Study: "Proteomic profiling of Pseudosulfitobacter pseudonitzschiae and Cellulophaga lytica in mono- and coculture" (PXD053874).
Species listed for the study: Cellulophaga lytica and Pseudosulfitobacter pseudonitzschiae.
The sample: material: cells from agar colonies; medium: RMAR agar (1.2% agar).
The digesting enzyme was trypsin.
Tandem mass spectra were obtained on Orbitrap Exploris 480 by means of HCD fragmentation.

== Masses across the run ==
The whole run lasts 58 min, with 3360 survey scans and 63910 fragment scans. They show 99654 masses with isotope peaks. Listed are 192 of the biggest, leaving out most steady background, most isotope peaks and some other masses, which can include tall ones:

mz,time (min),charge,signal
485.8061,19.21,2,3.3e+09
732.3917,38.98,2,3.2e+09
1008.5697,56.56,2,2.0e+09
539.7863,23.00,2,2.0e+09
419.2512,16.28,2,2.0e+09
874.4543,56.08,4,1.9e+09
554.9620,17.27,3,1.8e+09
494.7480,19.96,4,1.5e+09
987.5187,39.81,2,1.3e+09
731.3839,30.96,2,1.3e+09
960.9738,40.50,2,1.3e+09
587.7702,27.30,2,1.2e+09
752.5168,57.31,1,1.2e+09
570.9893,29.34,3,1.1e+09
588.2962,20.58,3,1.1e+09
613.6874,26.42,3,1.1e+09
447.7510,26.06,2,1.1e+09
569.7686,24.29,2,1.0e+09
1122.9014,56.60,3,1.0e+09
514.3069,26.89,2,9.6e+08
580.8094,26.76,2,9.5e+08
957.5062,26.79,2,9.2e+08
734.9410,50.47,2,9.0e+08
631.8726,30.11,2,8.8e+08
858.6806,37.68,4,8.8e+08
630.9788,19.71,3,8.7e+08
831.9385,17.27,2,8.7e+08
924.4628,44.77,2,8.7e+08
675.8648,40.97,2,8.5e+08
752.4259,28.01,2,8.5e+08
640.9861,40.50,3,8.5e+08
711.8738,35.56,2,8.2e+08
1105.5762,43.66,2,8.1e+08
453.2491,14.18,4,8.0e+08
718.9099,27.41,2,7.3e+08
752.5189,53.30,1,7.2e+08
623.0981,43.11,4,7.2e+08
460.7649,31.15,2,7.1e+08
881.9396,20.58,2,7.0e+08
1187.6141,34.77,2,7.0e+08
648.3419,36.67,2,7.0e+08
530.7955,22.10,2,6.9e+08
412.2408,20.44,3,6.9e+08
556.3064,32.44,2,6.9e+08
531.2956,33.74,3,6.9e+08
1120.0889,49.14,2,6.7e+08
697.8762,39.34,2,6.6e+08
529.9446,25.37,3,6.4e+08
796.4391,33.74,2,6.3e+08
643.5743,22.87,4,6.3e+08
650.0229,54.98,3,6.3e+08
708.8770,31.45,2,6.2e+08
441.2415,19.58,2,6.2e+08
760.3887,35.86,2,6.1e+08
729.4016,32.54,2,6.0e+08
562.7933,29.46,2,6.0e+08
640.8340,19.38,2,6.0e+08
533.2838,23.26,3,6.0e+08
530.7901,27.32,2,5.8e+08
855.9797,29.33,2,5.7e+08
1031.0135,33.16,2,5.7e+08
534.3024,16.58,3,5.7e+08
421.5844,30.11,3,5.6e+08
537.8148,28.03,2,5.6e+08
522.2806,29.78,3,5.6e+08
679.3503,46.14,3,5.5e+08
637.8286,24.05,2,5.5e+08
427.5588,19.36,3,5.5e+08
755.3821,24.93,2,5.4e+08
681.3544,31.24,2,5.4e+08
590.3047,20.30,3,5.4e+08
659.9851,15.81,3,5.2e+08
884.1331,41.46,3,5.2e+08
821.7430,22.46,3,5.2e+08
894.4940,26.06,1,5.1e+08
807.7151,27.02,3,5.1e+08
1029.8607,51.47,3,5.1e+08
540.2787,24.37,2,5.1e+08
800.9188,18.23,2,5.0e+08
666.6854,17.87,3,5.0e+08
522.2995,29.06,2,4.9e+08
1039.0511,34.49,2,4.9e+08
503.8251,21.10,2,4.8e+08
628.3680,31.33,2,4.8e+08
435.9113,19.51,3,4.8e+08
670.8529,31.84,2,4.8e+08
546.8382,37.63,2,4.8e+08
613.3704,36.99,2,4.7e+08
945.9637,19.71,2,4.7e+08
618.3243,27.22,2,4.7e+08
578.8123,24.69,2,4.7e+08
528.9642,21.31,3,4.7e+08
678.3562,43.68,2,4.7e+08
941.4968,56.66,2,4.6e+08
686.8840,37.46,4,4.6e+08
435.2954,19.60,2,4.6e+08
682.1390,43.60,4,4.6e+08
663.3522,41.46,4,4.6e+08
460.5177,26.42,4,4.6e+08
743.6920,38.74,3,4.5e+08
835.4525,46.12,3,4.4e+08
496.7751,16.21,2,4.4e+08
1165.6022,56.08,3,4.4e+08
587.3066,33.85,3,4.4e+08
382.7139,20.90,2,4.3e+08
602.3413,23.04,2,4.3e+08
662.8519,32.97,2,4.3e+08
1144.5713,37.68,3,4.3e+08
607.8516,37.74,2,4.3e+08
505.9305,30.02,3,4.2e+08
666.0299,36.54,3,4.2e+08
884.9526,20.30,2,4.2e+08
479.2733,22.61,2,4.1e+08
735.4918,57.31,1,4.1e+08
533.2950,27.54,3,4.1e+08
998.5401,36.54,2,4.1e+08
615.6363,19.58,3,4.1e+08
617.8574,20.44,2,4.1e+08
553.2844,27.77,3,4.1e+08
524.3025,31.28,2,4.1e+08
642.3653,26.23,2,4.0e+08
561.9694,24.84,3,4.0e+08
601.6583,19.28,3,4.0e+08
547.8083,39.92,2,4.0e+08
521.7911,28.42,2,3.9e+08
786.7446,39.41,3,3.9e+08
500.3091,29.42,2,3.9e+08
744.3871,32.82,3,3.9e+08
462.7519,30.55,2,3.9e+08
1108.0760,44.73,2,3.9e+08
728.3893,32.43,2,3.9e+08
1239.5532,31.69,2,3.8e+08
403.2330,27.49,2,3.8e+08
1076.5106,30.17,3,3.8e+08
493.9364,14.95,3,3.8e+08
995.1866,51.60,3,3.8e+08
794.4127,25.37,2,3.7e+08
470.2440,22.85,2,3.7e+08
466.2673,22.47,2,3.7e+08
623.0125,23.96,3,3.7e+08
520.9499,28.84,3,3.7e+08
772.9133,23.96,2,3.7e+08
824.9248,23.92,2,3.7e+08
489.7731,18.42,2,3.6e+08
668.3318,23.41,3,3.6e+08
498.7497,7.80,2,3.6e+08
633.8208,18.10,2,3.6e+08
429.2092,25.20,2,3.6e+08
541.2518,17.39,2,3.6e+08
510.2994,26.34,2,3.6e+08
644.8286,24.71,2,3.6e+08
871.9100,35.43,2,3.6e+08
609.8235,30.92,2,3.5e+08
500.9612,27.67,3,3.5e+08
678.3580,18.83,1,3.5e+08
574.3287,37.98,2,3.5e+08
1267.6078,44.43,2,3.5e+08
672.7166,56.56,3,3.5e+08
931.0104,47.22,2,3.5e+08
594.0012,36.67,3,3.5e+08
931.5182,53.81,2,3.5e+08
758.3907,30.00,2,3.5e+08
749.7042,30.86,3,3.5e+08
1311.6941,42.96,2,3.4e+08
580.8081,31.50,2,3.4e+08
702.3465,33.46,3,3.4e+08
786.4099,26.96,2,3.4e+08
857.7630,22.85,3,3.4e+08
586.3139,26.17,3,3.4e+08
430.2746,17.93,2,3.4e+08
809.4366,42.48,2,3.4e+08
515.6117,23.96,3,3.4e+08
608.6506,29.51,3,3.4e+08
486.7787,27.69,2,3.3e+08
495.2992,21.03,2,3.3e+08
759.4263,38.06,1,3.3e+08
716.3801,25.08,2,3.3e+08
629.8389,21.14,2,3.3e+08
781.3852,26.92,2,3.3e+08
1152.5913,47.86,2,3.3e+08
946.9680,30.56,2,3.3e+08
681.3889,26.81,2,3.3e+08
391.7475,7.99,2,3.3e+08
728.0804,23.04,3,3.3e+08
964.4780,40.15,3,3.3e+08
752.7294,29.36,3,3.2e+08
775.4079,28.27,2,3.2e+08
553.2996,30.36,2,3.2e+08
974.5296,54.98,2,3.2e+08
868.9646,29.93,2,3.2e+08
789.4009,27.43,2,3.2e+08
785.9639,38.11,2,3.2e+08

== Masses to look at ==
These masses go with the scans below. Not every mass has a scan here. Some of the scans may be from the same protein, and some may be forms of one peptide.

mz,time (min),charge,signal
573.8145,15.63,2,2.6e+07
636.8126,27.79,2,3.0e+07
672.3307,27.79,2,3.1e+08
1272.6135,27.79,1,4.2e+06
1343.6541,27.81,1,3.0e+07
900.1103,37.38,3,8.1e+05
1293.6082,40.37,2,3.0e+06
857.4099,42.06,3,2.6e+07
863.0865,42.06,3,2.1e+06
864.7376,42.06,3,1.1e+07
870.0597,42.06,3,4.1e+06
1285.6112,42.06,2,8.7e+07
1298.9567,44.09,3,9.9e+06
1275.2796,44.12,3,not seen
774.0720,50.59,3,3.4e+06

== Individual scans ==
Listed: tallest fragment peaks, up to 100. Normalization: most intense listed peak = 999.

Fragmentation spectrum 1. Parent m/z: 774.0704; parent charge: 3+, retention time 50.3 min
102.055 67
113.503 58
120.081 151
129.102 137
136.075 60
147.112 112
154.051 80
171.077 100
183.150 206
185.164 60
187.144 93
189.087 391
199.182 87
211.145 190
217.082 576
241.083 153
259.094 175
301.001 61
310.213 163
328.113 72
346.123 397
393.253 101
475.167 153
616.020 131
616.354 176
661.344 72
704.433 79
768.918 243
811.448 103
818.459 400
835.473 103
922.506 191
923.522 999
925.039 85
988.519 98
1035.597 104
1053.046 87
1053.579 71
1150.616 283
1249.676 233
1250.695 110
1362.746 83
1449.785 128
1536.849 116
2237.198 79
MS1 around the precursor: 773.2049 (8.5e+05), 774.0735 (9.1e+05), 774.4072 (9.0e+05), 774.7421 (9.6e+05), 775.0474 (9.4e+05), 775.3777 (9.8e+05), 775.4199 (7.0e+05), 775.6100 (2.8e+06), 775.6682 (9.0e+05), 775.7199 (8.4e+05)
Fragment assignments: 147.112 [y1], 704.433 [y7], 835.473 [y8], 922.506 [y9], 1035.597 [y10], 1150.616 [y11], 1249.676 [y12], 1362.746 [y13], 1449.785 [y14], 1536.849 [y15], 768.918 [y15^2+], 818.459 [y16^2+], 923.522 [y18^2+], 217.082 [b2], 346.123 [b3], 475.167 [b4], 129.102 [y1-H2O], 328.113 [b3-H2O], 189.087 [a2], 183.150 [int(PI-CO)], 211.145 [int(PI)], 241.083 [int(EE-H2O)], 259.094 [int(EE)], 310.213 [int(PIV)], 102.055 [Imm-E]
Best match: SEEEPIVSSLVDLSMAASKLSK (0.99)
From: 4Fe-4S ferredoxin iron-sulfur binding domain-containing protein (Celly_1857, F0RCI3)

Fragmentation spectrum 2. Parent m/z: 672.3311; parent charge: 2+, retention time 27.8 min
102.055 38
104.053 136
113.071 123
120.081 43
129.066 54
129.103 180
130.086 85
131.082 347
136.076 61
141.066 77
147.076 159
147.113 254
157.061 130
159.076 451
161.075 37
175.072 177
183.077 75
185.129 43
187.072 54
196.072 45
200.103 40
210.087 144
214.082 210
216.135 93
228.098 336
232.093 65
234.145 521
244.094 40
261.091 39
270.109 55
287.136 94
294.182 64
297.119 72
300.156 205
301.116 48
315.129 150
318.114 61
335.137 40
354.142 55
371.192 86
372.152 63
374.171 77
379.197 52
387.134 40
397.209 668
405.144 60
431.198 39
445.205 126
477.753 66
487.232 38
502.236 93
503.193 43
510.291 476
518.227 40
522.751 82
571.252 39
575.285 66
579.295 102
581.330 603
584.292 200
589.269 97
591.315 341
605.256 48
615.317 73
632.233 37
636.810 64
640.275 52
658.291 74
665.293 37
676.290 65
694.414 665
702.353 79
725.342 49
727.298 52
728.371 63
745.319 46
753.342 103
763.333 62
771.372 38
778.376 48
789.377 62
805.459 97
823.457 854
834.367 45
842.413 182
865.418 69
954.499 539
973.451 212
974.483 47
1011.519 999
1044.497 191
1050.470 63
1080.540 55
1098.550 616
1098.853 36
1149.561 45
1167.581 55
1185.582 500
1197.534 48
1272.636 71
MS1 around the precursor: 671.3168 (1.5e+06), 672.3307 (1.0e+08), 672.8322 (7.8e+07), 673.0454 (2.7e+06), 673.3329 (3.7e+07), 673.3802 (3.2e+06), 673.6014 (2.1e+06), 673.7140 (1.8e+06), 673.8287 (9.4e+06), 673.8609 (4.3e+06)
Fragment assignments: 147.113 [y1], 234.145 [y2], 397.209 [y3], 510.291 [y4], 581.330 [y5], 694.414 [y6], 823.457 [y7], 954.499 [y8], 477.753 [y8^2+], 1011.519 [y9], 1098.550 [y10], 1185.582 [y11], 636.810 [y12^2+], 159.076 [b2], 763.333 [b8], 834.367 [b9], 129.103 [y1-H2O], 130.086 [y1-NH3], 216.135 [y2-H2O], 379.197 [y3-H2O], 1080.540 [y10-H2O], 1167.581 [y11-H2O], 584.292 [y11-H2O^2+], 141.066 [b2-H2O], 228.098 [b3-H2O], 315.129 [b4-H2O], 372.152 [b5-H2O], 503.193 [b6-H2O], 632.233 [b7-H2O], 745.319 [b8-H2O], 131.082 [a2], 147.076 [int(SS-CO)], 157.061 [int(SS-H2O)], 175.072 [int(SS)], 185.129 [int(LA)], 214.082 [int(SSG-H2O)], 232.093 [int(SSG)], 261.091 [int(ME)], 318.114 [int(GME)], 405.144 [int(SGME)], 431.198 [int(GMEL)], 102.055 [Imm-E], 104.053 [Imm-M], 136.076 [Imm-Y]
Best match: ASSSGMELALYSK (0.99)
From: 4Fe-4S ferredoxin iron-sulfur binding domain-containing protein (Celly_1857, F0RCI3)

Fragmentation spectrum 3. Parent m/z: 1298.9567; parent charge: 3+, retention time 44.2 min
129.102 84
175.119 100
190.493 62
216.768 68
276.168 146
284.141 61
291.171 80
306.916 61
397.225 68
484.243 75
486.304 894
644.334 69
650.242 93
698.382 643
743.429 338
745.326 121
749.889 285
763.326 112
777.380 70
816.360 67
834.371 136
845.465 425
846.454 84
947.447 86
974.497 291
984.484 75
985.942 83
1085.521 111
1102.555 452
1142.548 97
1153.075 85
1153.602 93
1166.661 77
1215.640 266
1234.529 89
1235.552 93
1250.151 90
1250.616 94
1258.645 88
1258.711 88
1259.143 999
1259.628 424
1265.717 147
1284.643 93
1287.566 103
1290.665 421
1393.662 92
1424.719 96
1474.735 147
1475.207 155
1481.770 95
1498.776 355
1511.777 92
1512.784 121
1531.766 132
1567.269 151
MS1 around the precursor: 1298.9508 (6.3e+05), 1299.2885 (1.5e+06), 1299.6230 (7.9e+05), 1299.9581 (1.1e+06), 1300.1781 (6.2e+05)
Fragment assignments: 175.119 [y1], 276.168 [y2], 486.304 [y4], 698.382 [y6], 845.465 [y7], 974.497 [y8], 1102.555 [y9], 1215.640 [y10], 1498.776 [y12], 749.889 [y12^2+], 650.242 [b7], 763.326 [b8], 834.371 [b9], 947.447 [b10], 1424.719 [b14], 1085.521 [y9-NH3], 1481.770 [y12-NH3], 745.326 [b8-H2O], 816.360 [b9-H2O], 284.141 [int(PW)], 397.225 [int(PWL)]
Best match: ASSSGMELALYSKVGMGDGQQANNPWLQEFPDPITR (0.90)
From: 4Fe-4S ferredoxin iron-sulfur binding domain-containing protein (Celly_1857, F0RCI3)

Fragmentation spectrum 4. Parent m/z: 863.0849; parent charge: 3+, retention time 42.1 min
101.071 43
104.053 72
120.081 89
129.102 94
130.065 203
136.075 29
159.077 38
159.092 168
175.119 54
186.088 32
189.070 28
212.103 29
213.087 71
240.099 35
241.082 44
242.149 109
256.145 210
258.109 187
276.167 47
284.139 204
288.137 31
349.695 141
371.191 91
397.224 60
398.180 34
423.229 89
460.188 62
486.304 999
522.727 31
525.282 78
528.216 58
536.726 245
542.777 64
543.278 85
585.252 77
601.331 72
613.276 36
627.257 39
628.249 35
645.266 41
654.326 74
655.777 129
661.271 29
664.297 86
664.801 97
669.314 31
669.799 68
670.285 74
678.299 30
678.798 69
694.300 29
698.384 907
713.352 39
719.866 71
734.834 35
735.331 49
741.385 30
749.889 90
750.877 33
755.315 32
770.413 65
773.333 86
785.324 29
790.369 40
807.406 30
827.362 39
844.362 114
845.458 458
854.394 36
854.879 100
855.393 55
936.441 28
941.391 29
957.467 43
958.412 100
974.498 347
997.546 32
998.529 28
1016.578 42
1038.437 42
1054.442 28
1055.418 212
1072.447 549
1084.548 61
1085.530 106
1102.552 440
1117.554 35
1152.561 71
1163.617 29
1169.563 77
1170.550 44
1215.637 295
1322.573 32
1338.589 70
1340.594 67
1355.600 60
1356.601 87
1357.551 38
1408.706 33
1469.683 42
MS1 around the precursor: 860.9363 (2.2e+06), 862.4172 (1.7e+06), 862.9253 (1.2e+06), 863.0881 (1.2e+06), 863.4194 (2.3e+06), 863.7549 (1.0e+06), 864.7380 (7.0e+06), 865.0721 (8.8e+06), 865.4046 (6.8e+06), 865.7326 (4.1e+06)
Fragment assignments: 175.119 [y1], 276.167 [y2], 486.304 [y4], 601.331 [y5], 698.384 [y6], 349.695 [y6^2+], 845.458 [y7], 423.229 [y7^2+], 974.498 [y8], 1102.552 [y9], 1215.637 [y10], 288.137 [b3], 460.188 [b5], 645.266 [b7], 773.333 [b8], 844.362 [b9], 958.412 [b10], 1072.447 [b11], 957.467 [y8-NH3], 1084.548 [y9-H2O], 1085.530 [y9-NH3], 542.777 [y9-H2O^2+], 627.257 [b7-H2O], 755.315 [b8-H2O], 1054.442 [b11-H2O], 1055.418 [b11-NH3], 129.102 [a2], 186.088 [int(GQ)], 189.070 [int(GM)], 212.103 [int(NP)], 213.087 [int(PD)], 240.099 [int(QE-H2O)], 242.149 [int(LQ)], 258.109 [int(QE)], 371.191 [int(LQE)], 528.216 [int(NNPW(ox))], 101.071 [Imm-Q], 104.053 [Imm-M], 120.081 [Imm-F], 159.092 [Imm-W], 543.278 [y9-H2O^2+ 13C]
Best match: VGMGDGQQANNPW(ox)LQEFPDPITR as its M+1 isotope (0.90)
From: 4Fe-4S ferredoxin iron-sulfur binding domain-containing protein (Celly_1857, F0RCI3)

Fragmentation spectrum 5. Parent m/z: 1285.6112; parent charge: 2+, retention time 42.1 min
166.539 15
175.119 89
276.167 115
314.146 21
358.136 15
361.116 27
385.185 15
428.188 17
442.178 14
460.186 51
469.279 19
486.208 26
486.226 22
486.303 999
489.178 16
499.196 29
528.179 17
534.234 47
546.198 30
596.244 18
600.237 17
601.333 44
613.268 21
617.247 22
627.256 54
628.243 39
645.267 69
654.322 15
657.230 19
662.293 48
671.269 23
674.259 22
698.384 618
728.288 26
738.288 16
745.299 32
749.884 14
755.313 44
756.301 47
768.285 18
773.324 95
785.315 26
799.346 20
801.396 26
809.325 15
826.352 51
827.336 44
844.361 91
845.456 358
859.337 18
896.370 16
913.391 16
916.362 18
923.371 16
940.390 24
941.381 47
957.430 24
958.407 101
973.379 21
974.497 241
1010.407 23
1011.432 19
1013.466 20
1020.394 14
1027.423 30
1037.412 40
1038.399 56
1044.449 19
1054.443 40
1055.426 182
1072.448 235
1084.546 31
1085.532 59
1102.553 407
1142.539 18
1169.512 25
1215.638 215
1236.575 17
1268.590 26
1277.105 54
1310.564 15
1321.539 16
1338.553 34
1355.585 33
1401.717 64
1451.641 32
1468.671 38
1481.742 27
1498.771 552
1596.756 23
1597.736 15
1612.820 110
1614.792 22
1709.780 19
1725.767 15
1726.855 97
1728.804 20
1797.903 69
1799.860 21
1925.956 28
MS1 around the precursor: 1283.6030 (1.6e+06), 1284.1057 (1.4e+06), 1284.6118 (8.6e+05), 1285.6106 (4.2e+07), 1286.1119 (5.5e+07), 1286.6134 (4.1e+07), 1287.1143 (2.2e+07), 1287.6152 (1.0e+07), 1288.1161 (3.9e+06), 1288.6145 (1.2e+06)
Compared with scan 3, this peptide measures about 1324.64 Da lighter. Recurring here: that scan's y4, y6, y7, y8, y9, y10, y12 and y12^2+.
Fragment assignments: 175.119 [y1], 276.167 [y2], 486.303 [y4], 601.333 [y5], 698.384 [y6], 845.456 [y7], 974.497 [y8], 1102.553 [y9], 1215.638 [y10], 1401.717 [y11], 1498.771 [y12], 749.884 [y12^2+], 1612.820 [y13], 1726.855 [y14], 1797.903 [y15], 1925.956 [y16], 460.186 [b5], 645.267 [b7], 773.324 [b8], 844.361 [b9], 958.407 [b10], 1072.448 [b11], 1169.512 [b12], 1355.585 [b13], 1468.671 [b14], 1725.767 [b16], 469.279 [y4-NH3], 1084.546 [y9-H2O], 1085.532 [y9-NH3], 1481.742 [y12-NH3], 442.178 [b5-H2O], 499.196 [b6-H2O], 627.256 [b7-H2O], 628.243 [b7-NH3], 755.313 [b8-H2O], 756.301 [b8-NH3], 826.352 [b9-H2O], 827.336 [b9-NH3], 940.390 [b10-H2O], 941.381 [b10-NH3], 1054.443 [b11-H2O], 1055.426 [b11-NH3], 1338.553 [b13-NH3], 1451.641 [b14-NH3], 1044.449 [a11], 1277.105 [parent-NH3^2+], 314.146 [int(GQQ)], 358.136 [int(GDGQ)], 361.116 [int(GMGD)], 385.185 [int(GQQA)], 428.188 [int(QANN)], 654.322 [int(PWLQE)], 801.396 [int(PWLQEF)]
Best match: VGMGDGQQANNPWLQEFPDPITR (0.99)
From: 4Fe-4S ferredoxin iron-sulfur binding domain-containing protein (Celly_1857, F0RCI3)

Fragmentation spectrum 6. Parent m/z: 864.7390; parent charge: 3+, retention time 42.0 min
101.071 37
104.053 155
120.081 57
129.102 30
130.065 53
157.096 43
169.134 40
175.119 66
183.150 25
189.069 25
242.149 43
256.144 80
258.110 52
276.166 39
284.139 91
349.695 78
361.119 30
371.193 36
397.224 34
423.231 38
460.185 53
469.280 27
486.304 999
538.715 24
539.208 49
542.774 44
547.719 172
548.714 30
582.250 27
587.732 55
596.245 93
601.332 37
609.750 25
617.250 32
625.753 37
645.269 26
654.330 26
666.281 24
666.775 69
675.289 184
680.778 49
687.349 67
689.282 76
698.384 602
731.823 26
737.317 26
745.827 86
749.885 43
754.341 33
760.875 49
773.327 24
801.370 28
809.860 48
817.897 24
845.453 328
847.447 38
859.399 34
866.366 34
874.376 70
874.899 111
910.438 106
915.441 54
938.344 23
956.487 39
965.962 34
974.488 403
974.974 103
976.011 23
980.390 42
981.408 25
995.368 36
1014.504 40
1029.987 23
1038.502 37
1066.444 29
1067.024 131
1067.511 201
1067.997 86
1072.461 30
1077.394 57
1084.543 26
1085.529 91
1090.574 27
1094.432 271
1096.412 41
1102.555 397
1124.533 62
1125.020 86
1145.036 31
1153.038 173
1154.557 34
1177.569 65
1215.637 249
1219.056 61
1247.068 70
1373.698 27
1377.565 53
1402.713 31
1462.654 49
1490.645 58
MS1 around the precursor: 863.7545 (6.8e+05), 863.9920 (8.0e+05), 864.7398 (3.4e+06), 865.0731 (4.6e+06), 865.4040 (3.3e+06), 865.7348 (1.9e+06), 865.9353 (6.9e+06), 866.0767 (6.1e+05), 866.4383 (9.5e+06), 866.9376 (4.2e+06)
Fragment assignments: no ion series assigned
Best match: none found

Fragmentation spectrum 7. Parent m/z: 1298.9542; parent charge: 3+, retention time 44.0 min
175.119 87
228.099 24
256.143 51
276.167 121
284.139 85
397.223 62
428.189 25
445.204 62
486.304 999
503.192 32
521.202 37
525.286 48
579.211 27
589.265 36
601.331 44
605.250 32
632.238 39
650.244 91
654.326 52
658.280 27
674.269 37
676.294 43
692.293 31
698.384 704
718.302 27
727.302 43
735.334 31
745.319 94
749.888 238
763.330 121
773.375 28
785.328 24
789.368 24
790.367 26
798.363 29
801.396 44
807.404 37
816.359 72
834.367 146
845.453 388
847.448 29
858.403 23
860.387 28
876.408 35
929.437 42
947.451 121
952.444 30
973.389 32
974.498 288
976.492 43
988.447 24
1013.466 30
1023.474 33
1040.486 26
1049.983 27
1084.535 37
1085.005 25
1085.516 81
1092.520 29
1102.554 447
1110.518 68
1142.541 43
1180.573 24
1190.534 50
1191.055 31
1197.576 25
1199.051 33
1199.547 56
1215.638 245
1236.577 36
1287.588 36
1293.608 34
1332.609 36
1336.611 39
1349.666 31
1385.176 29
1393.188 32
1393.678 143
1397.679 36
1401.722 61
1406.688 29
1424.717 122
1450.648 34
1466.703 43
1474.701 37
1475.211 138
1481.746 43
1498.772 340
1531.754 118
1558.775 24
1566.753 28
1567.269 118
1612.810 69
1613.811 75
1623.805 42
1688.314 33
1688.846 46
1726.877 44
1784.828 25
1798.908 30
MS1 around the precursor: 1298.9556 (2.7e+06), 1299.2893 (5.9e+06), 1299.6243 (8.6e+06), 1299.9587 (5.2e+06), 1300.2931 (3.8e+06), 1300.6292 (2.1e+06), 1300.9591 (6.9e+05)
Same precursor as scan 3 and at about the same time. Shared peaks include that scan's y4, y6, y7, y8, y9, y10, y12 and y12^2+.
Fragment assignments: 175.119 [y1], 276.167 [y2], 486.304 [y4], 601.331 [y5], 698.384 [y6], 845.453 [y7], 974.498 [y8], 1102.554 [y9], 1215.638 [y10], 1401.722 [y11], 1498.772 [y12], 749.888 [y12^2+], 1612.810 [y13], 1726.877 [y14], 1349.666 [y24^2+], 1393.188 [y25^2+], 1474.701 [y26^2+], 1566.753 [y28^2+], 521.202 [b6], 650.244 [b7], 763.330 [b8], 834.367 [b9], 947.451 [b10], 1110.518 [b11], 1424.717 [b14], 1481.746 [b15], 1784.828 [b18], 1085.005 [b22^2+], 1199.051 [b24^2+], 1084.535 [y9-H2O], 1085.516 [y9-NH3], 228.099 [b3-H2O], 503.192 [b6-H2O], 632.238 [b7-H2O], 745.319 [b8-H2O], 816.359 [b9-H2O], 929.437 [b10-H2O], 654.326 [b13-H2O^2+], 1406.688 [b14-H2O], 1040.486 [b21-H2O^2+], 1190.534 [b24-NH3^2+], 735.334 [a8], 256.143 [int(PW-CO)], 284.139 [int(PW)], 397.223 [int(PWL)], 428.189 [int(QANN)], 525.286 [int(PWLQ)], 801.396 [int(PWLQEF)], 1199.547 [b24^2+ 13C], 1613.811 [y13 13C]
Best match: ASSSGMELALYSKVGMGDGQQANNPWLQEFPDPITR (0.99)
From: 4Fe-4S ferredoxin iron-sulfur binding domain-containing protein (Celly_1857, F0RCI3)

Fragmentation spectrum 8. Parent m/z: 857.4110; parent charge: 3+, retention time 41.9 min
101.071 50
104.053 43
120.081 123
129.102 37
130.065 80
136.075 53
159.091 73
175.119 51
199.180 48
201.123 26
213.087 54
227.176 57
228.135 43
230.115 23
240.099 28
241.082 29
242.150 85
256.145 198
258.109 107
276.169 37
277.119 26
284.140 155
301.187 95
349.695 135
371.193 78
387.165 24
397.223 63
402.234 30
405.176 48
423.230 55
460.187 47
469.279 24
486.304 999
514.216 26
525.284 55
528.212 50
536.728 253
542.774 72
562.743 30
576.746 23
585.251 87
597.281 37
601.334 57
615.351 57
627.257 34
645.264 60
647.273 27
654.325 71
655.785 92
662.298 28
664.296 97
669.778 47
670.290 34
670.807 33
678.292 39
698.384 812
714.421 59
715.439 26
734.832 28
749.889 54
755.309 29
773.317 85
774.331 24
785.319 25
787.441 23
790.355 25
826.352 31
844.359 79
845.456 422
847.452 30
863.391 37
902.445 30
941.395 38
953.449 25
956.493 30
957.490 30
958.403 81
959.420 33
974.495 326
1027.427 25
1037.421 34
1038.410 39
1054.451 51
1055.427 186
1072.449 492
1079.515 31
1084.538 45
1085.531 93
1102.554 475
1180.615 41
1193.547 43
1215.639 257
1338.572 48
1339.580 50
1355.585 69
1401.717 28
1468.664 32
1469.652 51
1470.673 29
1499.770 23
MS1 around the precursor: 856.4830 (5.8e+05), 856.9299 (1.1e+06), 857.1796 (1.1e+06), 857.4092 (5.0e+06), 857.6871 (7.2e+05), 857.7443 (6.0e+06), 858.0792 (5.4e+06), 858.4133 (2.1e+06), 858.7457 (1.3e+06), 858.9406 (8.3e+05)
Same neutral mass as scan 5, at another charge and at about the same time. Shared peaks include that scan's y5, y6, y7, y8, y9, y10, y11 and y12^2+.
Fragment assignments: 175.119 [y1], 276.169 [y2], 486.304 [y4], 601.334 [y5], 698.384 [y6], 349.695 [y6^2+], 845.456 [y7], 423.230 [y7^2+], 974.495 [y8], 1102.554 [y9], 1215.639 [y10], 1401.717 [y11], 749.889 [y12^2+], 460.187 [b5], 645.264 [b7], 844.359 [b9], 958.403 [b10], 1072.449 [b11], 1355.585 [b13], 1468.664 [b14], 469.279 [y4-NH3], 956.493 [y8-H2O], 1084.538 [y9-H2O], 1085.531 [y9-NH3], 542.774 [y9-H2O^2+], 627.257 [b7-H2O], 755.309 [b8-H2O], 826.352 [b9-H2O], 1055.427 [b11-NH3], 129.102 [a2], 213.087 [int(PD)], 230.115 [int(QE-CO)], 240.099 [int(QE-H2O)], 242.150 [int(LQ)], 256.145 [int(PW-CO)], 258.109 [int(QE)], 277.119 [int(EF)], 284.140 [int(PW)], 371.193 [int(LQE)], 387.165 [int(QEF-H2O)], 397.223 [int(PWL)], 405.176 [int(QEF)], 525.284 [int(PWLQ)], 654.325 [int(PWLQE)], 101.071 [Imm-Q], 104.053 [Imm-M], 120.081 [Imm-F], 159.091 [Imm-W], 957.490 [y8-H2O 13C]
Best match: VGMGDGQQANNPWLQEFPDPITR (0.99)
From: 4Fe-4S ferredoxin iron-sulfur binding domain-containing protein (Celly_1857, F0RCI3)

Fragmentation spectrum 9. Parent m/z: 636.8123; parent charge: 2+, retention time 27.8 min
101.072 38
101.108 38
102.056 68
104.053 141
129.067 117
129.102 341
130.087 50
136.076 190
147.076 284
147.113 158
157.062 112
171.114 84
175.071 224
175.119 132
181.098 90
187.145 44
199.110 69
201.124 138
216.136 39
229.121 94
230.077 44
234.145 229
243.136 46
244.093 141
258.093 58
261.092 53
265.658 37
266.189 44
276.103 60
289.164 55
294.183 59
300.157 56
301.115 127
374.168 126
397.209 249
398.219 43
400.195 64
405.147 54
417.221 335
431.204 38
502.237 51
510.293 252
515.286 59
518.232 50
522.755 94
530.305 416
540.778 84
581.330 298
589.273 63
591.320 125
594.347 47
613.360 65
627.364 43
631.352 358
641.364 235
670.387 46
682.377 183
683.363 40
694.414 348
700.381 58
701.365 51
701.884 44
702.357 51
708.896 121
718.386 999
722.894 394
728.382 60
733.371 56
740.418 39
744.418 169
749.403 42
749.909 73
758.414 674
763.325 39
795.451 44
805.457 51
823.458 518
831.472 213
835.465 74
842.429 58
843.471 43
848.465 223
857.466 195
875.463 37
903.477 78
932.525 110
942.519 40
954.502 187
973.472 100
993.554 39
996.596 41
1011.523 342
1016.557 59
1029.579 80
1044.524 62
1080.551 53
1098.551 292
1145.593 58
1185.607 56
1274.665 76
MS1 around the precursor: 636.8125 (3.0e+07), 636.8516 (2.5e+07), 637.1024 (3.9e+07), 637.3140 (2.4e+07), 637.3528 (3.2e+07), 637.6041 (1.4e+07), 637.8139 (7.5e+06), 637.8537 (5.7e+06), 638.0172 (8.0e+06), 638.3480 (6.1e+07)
Compared with scan 2, this peptide measures about 71.04 Da lighter. The two peak together, so the shorter may have broken off the longer in the ion source. Recurring here: that scan's y3, y4, y5, y6, y7, y8, y9 and y10. Moved by the same mass: that scan's b9 to 763.325 (b8 here).
Fragment assignments: 147.113 [y1], 234.145 [y2], 397.209 [y3], 510.293 [y4], 581.330 [y5], 694.414 [y6], 823.458 [y7], 954.502 [y8], 1011.523 [y9], 1098.551 [y10], 175.071 [b2], 763.325 [b8], 129.102 [y1-H2O], 130.087 [y1-NH3], 216.136 [y2-H2O], 1080.551 [y10-H2O], 540.778 [y10-H2O^2+], 157.062 [b2-H2O], 244.093 [b3-H2O], 301.115 [b4-H2O], 147.076 [a2], 258.093 [int(SGM-H2O)], 276.103 [int(SGM)], 405.147 [int(SGME)], 101.108 [Imm-K], 102.056 [Imm-E], 104.053 [Imm-M], 136.076 [Imm-Y]
Best match: SSSGMELALYSK (0.99)
From: 4Fe-4S ferredoxin iron-sulfur binding domain-containing protein (Celly_1857, F0RCI3)

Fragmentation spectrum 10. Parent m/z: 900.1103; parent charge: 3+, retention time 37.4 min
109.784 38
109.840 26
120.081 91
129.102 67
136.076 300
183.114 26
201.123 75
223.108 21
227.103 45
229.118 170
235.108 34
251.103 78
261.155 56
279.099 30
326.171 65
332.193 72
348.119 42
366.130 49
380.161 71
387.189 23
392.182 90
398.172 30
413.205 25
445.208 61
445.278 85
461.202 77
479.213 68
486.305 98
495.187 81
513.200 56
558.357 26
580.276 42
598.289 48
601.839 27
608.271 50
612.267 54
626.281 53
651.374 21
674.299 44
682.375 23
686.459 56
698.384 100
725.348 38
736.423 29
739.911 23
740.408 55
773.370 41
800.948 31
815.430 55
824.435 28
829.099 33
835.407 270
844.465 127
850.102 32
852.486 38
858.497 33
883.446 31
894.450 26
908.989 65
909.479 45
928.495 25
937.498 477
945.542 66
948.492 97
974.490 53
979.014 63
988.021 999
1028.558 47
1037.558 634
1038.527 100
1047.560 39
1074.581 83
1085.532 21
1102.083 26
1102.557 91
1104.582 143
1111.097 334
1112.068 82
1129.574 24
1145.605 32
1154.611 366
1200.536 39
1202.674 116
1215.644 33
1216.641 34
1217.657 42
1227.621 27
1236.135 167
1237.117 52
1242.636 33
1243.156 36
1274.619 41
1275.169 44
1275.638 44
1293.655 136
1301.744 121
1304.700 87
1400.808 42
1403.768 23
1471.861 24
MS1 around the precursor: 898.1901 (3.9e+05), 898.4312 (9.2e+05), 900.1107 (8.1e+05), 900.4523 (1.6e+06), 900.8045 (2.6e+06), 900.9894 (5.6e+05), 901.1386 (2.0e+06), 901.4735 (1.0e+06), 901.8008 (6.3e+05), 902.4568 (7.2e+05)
Relative to scan 8, this peptide measures about 128.10 Da heavier. Recurring here: that scan's y4, y6, y8, y9 and y10. Shifted by that mass: that scan's b7 to 773.370 (b8 here), b11 to 1200.536 (b12 here).
Fragment assignments: 486.305 [y4], 698.384 [y6], 974.490 [y8], 1102.557 [y9], 1215.644 [y10], 773.370 [b8], 387.189 [b8^2+], 1200.536 [b12], 1085.532 [y9-NH3], 120.081 [Imm-F], 1216.641 [y10 13C]
Best match: KVGMGDGQQANNPWLQEFPDPITR (0.55) / something else (0.45)
From: 4Fe-4S ferredoxin iron-sulfur binding domain-containing protein (Celly_1857, F0RCI3), if the peptide is right

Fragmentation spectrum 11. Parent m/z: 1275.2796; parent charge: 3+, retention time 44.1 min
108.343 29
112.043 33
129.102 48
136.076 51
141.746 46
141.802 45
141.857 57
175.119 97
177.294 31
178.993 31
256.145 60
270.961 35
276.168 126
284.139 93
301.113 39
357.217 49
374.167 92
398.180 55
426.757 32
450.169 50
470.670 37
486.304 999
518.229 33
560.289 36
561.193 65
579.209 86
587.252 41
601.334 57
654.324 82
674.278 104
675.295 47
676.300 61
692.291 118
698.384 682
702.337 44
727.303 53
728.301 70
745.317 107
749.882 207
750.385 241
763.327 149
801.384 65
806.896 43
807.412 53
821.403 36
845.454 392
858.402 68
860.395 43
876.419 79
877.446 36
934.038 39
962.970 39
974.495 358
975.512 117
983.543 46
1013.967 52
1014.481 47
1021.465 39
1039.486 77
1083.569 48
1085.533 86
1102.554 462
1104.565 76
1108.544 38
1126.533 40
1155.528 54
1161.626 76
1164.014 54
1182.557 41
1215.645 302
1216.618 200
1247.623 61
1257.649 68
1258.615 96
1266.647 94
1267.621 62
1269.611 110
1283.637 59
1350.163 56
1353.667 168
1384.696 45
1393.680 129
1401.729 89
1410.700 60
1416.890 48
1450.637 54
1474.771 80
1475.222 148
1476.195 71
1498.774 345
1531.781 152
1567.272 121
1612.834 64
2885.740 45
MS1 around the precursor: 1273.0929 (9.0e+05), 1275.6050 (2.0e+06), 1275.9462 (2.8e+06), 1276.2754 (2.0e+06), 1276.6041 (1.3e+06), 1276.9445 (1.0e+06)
Against scan 7, the neutral mass is about 71.02 Da lighter. Recurring here: scan 7's y7, y8, y9, y10, y11, y12, y12^2+ and y13. Shifted by that mass: that scan's b6 to 450.169 (b5 here), b7 to 579.209 (b6 here), b8 to 692.291 (b7 here), b9 to 763.327 (b8 here), b10 to 876.419 (b9 here).
Fragment assignments: 175.119 [y1], 276.168 [y2], 486.304 [y4], 601.334 [y5], 698.384 [y6], 845.454 [y7], 974.495 [y8], 1102.554 [y9], 1215.645 [y10], 1401.729 [y11], 1498.774 [y12], 749.882 [y12^2+], 1612.834 [y13], 450.169 [b5], 579.209 [b6], 692.291 [b7], 763.327 [b8], 876.419 [b9], 1039.486 [b10], 1353.667 [b13], 1410.700 [b14], 1013.967 [b20^2+], 1085.533 [y9-NH3], 1384.696 [y11-NH3], 301.113 [b4-H2O], 561.193 [b6-H2O], 674.278 [b7-H2O], 745.317 [b8-H2O], 858.402 [b9-H2O], 1021.465 [b10-H2O], 1393.680 [b14-NH3], 1269.611 [parent-NH3^3+], 256.145 [int(PW-CO)], 284.139 [int(PW)], 654.324 [int(PWLQE)], 136.076 [Imm-Y], 750.385 [y12^2+ 13C]
Best match: SSSGMELALYSKVGMGDGQQANNPWLQEFPDPITR (0.99)
From: 4Fe-4S ferredoxin iron-sulfur binding domain-containing protein (Celly_1857, F0RCI3)

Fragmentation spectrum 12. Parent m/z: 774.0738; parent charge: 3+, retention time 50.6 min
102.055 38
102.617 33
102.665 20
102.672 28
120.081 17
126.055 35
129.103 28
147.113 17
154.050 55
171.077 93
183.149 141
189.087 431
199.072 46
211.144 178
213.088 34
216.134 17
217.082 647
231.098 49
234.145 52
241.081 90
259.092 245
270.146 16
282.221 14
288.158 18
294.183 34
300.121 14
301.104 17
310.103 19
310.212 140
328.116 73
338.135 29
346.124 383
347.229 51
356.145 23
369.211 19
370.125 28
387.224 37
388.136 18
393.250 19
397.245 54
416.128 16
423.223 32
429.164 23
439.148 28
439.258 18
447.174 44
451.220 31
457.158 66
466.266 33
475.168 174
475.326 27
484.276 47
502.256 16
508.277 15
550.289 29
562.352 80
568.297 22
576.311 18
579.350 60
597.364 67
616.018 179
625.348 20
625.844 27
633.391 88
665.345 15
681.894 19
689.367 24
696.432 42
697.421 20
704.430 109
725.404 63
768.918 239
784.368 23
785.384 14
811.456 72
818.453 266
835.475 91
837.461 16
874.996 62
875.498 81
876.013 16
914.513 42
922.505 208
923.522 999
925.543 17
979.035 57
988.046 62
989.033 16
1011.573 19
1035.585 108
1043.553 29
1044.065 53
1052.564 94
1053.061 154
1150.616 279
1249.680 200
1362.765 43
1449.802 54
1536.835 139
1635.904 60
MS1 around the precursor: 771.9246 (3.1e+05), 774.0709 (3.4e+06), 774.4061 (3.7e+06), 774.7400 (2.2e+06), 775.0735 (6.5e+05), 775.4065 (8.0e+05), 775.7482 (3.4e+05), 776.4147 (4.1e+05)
Same precursor as scan 1 and at about the same time. Recurring here: that scan's y11, y12, y13, y14, y15, y15^2+, y16^2+ and y18^2+.
Fragment assignments: 147.113 [y1], 234.145 [y2], 347.229 [y3], 475.326 [y4], 562.352 [y5], 633.391 [y6], 704.430 [y7], 835.475 [y8], 922.505 [y9], 1035.585 [y10], 1150.616 [y11], 1249.680 [y12], 625.348 [y12^2+], 1362.765 [y13], 681.894 [y13^2+], 1449.802 [y14], 725.404 [y14^2+], 1536.835 [y15], 768.918 [y15^2+], 1635.904 [y16], 818.453 [y16^2+], 874.996 [y17^2+], 923.522 [y18^2+], 988.046 [y19^2+], 1052.564 [y20^2+], 217.082 [b2], 346.124 [b3], 475.168 [b4], 784.368 [b7], 129.103 [y1-H2O], 216.134 [y2-H2O], 914.513 [y18-H2O^2+], 979.035 [y19-H2O^2+], 1043.553 [y20-H2O^2+], 199.072 [b2-H2O], 328.116 [b3-H2O], 457.158 [b4-H2O], 189.087 [a2], 447.174 [a4], 183.149 [int(PI-CO)], 211.144 [int(PI)], 231.098 [int(EE-CO)], 241.081 [int(EE-H2O)], 259.092 [int(EE)], 270.146 [int(SSL-H2O)], 288.158 [int(SSL)], 310.212 [int(PIV)], 338.135 [int(EEP-H2O)], 356.145 [int(EEP)], 370.125 [int(EEE-H2O)], 387.224 [int(IVSS)], 388.136 [int(EEE)], 397.245 [int(PIVS)], 439.258 [int(EPIV)], 484.276 [int(PIVSS)], 597.364 [int(PIVSSL)], 102.055 [Imm-E], 625.844 [y12^2+ 13C], 875.498 [y17^2+ 13C], 1053.061 [y20^2+ 13C]
Best match: SEEEPIVSSLVDLSMAASKLSK (0.99)
From: 4Fe-4S ferredoxin iron-sulfur binding domain-containing protein (Celly_1857, F0RCI3)

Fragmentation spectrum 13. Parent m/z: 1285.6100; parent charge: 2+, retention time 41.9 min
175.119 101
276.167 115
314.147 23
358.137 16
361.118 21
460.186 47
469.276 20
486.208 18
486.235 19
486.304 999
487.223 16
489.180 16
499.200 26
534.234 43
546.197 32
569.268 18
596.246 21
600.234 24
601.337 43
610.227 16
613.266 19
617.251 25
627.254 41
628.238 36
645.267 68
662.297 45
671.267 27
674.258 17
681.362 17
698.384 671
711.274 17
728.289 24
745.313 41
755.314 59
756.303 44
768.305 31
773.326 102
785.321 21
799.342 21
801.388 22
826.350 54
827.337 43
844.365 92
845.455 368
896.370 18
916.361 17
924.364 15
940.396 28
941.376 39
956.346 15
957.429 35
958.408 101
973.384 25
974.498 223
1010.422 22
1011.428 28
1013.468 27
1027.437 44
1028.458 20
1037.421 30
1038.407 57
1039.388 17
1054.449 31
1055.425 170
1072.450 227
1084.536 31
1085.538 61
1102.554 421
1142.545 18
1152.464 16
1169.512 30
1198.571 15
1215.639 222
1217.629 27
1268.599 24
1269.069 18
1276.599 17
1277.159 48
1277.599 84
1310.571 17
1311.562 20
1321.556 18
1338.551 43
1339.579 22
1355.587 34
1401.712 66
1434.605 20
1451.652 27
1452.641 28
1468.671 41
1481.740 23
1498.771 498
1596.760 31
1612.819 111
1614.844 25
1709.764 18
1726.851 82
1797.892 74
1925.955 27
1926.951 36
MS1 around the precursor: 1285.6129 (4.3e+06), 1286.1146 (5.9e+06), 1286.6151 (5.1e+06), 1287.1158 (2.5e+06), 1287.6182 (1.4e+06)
The same precursor as scan 5 and at about the same time. The peaks in common include that scan's y9, y10, y11, y12, y13, y14, y15 and y16.
Fragment assignments: 175.119 [y1], 276.167 [y2], 486.304 [y4], 601.337 [y5], 698.384 [y6], 845.455 [y7], 974.498 [y8], 1102.554 [y9], 1215.639 [y10], 1401.712 [y11], 1498.771 [y12], 1612.819 [y13], 1726.851 [y14], 1797.892 [y15], 1925.955 [y16], 460.186 [b5], 645.267 [b7], 773.326 [b8], 844.365 [b9], 958.408 [b10], 1072.450 [b11], 1169.512 [b12], 1355.587 [b13], 1468.671 [b14], 469.276 [y4-NH3], 681.362 [y6-NH3], 1084.536 [y9-H2O], 1085.538 [y9-NH3], 1481.740 [y12-NH3], 1198.571 [y21-H2O^2+], 499.200 [b6-H2O], 627.254 [b7-H2O], 628.238 [b7-NH3], 755.314 [b8-H2O], 756.303 [b8-NH3], 826.350 [b9-H2O], 827.337 [b9-NH3], 940.396 [b10-H2O], 941.376 [b10-NH3], 1054.449 [b11-H2O], 1055.425 [b11-NH3], 1338.551 [b13-NH3], 1451.652 [b14-NH3], 1276.599 [parent-H2O^2+], 314.147 [int(GQQ)], 358.137 [int(GDGQ)], 361.118 [int(GMGD)], 1926.951 [y16 13C]
Best match: VGMGDGQQANNPWLQEFPDPITR (0.99)
From: 4Fe-4S ferredoxin iron-sulfur binding domain-containing protein (Celly_1857, F0RCI3)

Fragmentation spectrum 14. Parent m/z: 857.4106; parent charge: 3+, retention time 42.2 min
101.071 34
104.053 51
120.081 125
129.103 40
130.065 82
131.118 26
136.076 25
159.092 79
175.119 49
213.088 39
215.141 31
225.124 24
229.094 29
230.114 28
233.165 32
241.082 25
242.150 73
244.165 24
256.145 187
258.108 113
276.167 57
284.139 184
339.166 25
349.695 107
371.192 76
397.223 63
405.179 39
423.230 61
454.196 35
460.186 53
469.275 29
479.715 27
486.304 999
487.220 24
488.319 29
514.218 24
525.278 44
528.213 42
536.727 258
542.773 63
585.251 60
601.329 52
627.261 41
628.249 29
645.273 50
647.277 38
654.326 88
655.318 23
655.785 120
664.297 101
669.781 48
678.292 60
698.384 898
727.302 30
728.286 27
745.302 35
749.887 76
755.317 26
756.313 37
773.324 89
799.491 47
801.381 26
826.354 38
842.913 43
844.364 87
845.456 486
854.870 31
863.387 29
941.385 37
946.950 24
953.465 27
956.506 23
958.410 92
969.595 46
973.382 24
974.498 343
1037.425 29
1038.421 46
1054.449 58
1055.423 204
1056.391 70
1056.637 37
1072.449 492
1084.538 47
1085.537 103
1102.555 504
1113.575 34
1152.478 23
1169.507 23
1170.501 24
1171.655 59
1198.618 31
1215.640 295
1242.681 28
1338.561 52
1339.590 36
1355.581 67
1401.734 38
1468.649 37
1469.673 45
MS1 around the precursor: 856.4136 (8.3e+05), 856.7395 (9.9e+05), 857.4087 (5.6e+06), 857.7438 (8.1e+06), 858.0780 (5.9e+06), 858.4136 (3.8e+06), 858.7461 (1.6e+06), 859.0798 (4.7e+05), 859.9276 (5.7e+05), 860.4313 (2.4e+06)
The same precursor as scan 8 and at about the same time. The peaks in common include scan 8's y6, y6^2+, y7, y7^2+, y8, y9, y10 and y12^2+.
Fragment assignments: 175.119 [y1], 276.167 [y2], 486.304 [y4], 601.329 [y5], 698.384 [y6], 349.695 [y6^2+], 845.456 [y7], 423.230 [y7^2+], 974.498 [y8], 1102.555 [y9], 1215.640 [y10], 749.887 [y12^2+], 460.186 [b5], 645.273 [b7], 773.324 [b8], 844.364 [b9], 958.410 [b10], 1072.449 [b11], 1169.507 [b12], 1355.581 [b13], 469.275 [y4-NH3], 1084.538 [y9-H2O], 1085.537 [y9-NH3], 542.773 [y9-H2O^2+], 1198.618 [y10-NH3], 627.261 [b7-H2O], 755.317 [b8-H2O], 826.354 [b9-H2O], 941.385 [b10-NH3], 1054.449 [b11-H2O], 1055.423 [b11-NH3], 1152.478 [b12-NH3], 1338.561 [b13-NH3], 129.103 [a2], 213.088 [int(PD)], 215.141 [int(IT)], 229.094 [int(NN)], 230.114 [int(QE-CO)], 242.150 [int(LQ)], 256.145 [int(PW-CO)], 258.108 [int(QE)], 284.139 [int(PW)], 371.192 [int(LQE)], 397.223 [int(PWL)], 405.179 [int(QEF)], 654.326 [int(PWLQE)], 101.071 [Imm-Q], 104.053 [Imm-M], 120.081 [Imm-F], 159.092 [Imm-W], 1170.501 [b12 13C]
Best match: VGMGDGQQANNPWLQEFPDPITR (0.99)
From: 4Fe-4S ferredoxin iron-sulfur binding domain-containing protein (Celly_1857, F0RCI3)
Another precursor seems to contribute: ELNDADSIGPIMLGLR, 2+, precursor 857.44. Ions: 745.302 [b7], 799.491 [y7], 969.595 [y9], 1171.655 [y11]

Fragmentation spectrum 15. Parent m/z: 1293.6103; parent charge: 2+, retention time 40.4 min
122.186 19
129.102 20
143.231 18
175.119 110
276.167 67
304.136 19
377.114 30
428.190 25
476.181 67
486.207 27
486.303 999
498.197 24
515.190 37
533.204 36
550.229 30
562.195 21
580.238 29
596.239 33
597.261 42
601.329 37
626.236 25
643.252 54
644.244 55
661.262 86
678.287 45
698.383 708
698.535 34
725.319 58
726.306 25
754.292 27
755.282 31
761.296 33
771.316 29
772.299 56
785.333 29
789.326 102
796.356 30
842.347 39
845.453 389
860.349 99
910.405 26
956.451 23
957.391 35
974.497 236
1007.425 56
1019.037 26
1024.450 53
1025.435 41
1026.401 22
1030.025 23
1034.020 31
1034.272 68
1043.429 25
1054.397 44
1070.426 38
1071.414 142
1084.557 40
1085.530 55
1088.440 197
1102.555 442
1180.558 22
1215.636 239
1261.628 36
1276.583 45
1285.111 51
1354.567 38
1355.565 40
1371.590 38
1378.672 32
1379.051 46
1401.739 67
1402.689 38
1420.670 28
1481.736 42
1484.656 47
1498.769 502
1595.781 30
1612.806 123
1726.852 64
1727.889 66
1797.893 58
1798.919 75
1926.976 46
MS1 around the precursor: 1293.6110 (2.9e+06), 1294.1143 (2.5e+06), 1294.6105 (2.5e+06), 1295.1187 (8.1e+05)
Relative to scan 8, this peptide measures about 15.99 Da heavier. Shared peaks include scan 8's y2, y4, y5, y6, y7, y8, y9 and y10. Shifted by that mass: scan 8's b5 to 476.181, b7 to 661.262, b9 to 860.349, b11 to 1088.440, b13 to 1371.590.
Fragment assignments: 175.119 [y1], 276.167 [y2], 486.303 [y4], 601.329 [y5], 698.383 [y6], 845.453 [y7], 974.497 [y8], 1102.555 [y9], 1215.636 [y10], 1498.769 [y12], 1612.806 [y13], 1726.852 [y14], 1797.893 [y15], 304.136 [b3], 476.181 [b5], 533.204 [b6], 661.262 [b7], 789.326 [b8], 860.349 [b9], 1088.440 [b11], 1371.590 [b13], 1484.656 [b14], 1084.557 [y9-H2O], 1085.530 [y9-NH3], 1481.736 [y12-NH3], 1595.781 [y13-NH3], 515.190 [b6-H2O], 597.261 [b7-CH4SO], 643.252 [b7-H2O], 644.244 [b7-NH3], 725.319 [b8-CH4SO], 771.316 [b8-H2O], 772.299 [b8-NH3], 796.356 [b9-CH4SO], 842.347 [b9-H2O], 910.405 [b10-CH4SO], 1024.450 [b11-CH4SO], 1070.426 [b11-H2O], 1071.414 [b11-NH3], 1354.567 [b13-NH3], 1420.670 [b14-CH4SO], 129.102 [a2], 377.114 [int(GM(ox)GD)], 428.190 [int(QANN)], 1355.565 [b13-NH3 13C]
Best match: VGM(ox)GDGQQANNPWLQEFPDPITR (0.99)
From: 4Fe-4S ferredoxin iron-sulfur binding domain-containing protein (Celly_1857, F0RCI3)

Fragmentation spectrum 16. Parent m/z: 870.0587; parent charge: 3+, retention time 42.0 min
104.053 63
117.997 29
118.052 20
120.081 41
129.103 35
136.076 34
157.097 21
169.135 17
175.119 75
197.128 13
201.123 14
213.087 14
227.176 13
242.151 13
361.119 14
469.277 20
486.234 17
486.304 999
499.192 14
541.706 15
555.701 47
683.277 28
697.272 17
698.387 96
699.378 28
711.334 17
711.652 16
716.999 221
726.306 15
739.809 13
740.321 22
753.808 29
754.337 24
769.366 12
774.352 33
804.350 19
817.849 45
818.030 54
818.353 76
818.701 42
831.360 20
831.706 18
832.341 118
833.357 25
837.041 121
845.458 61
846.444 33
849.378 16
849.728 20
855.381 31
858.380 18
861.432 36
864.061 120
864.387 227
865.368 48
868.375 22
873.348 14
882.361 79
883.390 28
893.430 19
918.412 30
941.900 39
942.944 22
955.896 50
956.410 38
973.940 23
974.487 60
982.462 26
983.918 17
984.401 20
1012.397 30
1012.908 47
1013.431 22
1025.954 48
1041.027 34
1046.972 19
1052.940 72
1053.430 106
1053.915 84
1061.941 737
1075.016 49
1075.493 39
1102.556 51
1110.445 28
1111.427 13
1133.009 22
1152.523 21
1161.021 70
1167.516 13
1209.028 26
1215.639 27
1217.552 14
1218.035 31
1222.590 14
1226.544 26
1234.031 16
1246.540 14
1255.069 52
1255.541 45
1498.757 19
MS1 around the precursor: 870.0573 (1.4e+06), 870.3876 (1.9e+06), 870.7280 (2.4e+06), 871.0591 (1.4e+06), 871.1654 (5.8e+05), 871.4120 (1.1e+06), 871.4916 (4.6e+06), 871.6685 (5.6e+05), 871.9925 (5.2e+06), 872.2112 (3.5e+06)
Fragment assignments: no ion series assigned
Best match: unassigned

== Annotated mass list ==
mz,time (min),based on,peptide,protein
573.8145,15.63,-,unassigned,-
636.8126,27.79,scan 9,SSSGMELALYSK,4Fe-4S ferredoxin iron-sulfur binding domain-containing protein (F0RCI3)
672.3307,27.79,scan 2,ASSSGMELALYSK,4Fe-4S ferredoxin iron-sulfur binding domain-containing protein (F0RCI3)
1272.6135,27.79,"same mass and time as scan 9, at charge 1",SSSGMELALYSK,4Fe-4S ferredoxin iron-sulfur binding domain-containing protein (F0RCI3)
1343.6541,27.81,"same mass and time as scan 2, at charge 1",ASSSGMELALYSK,4Fe-4S ferredoxin iron-sulfur binding domain-containing protein (F0RCI3)
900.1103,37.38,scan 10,KVGMGDGQQANNPWLQEFPDPITR (uncertain),"4Fe-4S ferredoxin iron-sulfur binding domain-containing protein (F0RCI3), if the peptide is right"
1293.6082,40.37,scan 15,VGM(ox)GDGQQANNPWLQEFPDPITR,4Fe-4S ferredoxin iron-sulfur binding domain-containing protein (F0RCI3)
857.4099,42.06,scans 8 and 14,VGMGDGQQANNPWLQEFPDPITR,4Fe-4S ferredoxin iron-sulfur binding domain-containing protein (F0RCI3)
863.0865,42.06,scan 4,VGMGDGQQANNPW(ox)LQEFPDPITR as its M+1 isotope,4Fe-4S ferredoxin iron-sulfur binding domain-containing protein (F0RCI3)
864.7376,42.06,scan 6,unassigned,-
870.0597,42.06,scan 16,unassigned,-
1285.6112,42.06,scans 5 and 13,VGMGDGQQANNPWLQEFPDPITR,4Fe-4S ferredoxin iron-sulfur binding domain-containing protein (F0RCI3)
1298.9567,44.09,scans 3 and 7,ASSSGMELALYSKVGMGDGQQANNPWLQEFPDPITR,4Fe-4S ferredoxin iron-sulfur binding domain-containing protein (F0RCI3)
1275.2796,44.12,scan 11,SSSGMELALYSKVGMGDGQQANNPWLQEFPDPITR,4Fe-4S ferredoxin iron-sulfur binding domain-containing protein (F0RCI3)
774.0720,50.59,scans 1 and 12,SEEEPIVSSLVDLSMAASKLSK,4Fe-4S ferredoxin iron-sulfur binding domain-containing protein (F0RCI3)

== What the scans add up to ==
- Scans 1, 2, 3, 4, 5, 7, 8, 9, 11, 12, 13, 14 and 15: 6 peptides of 4Fe-4S ferredoxin iron-sulfur binding domain-containing protein (Celly_1857, F0RCI3). These scans cover residues 546-603 of its 1041 residues. Scan 10 may belong here too.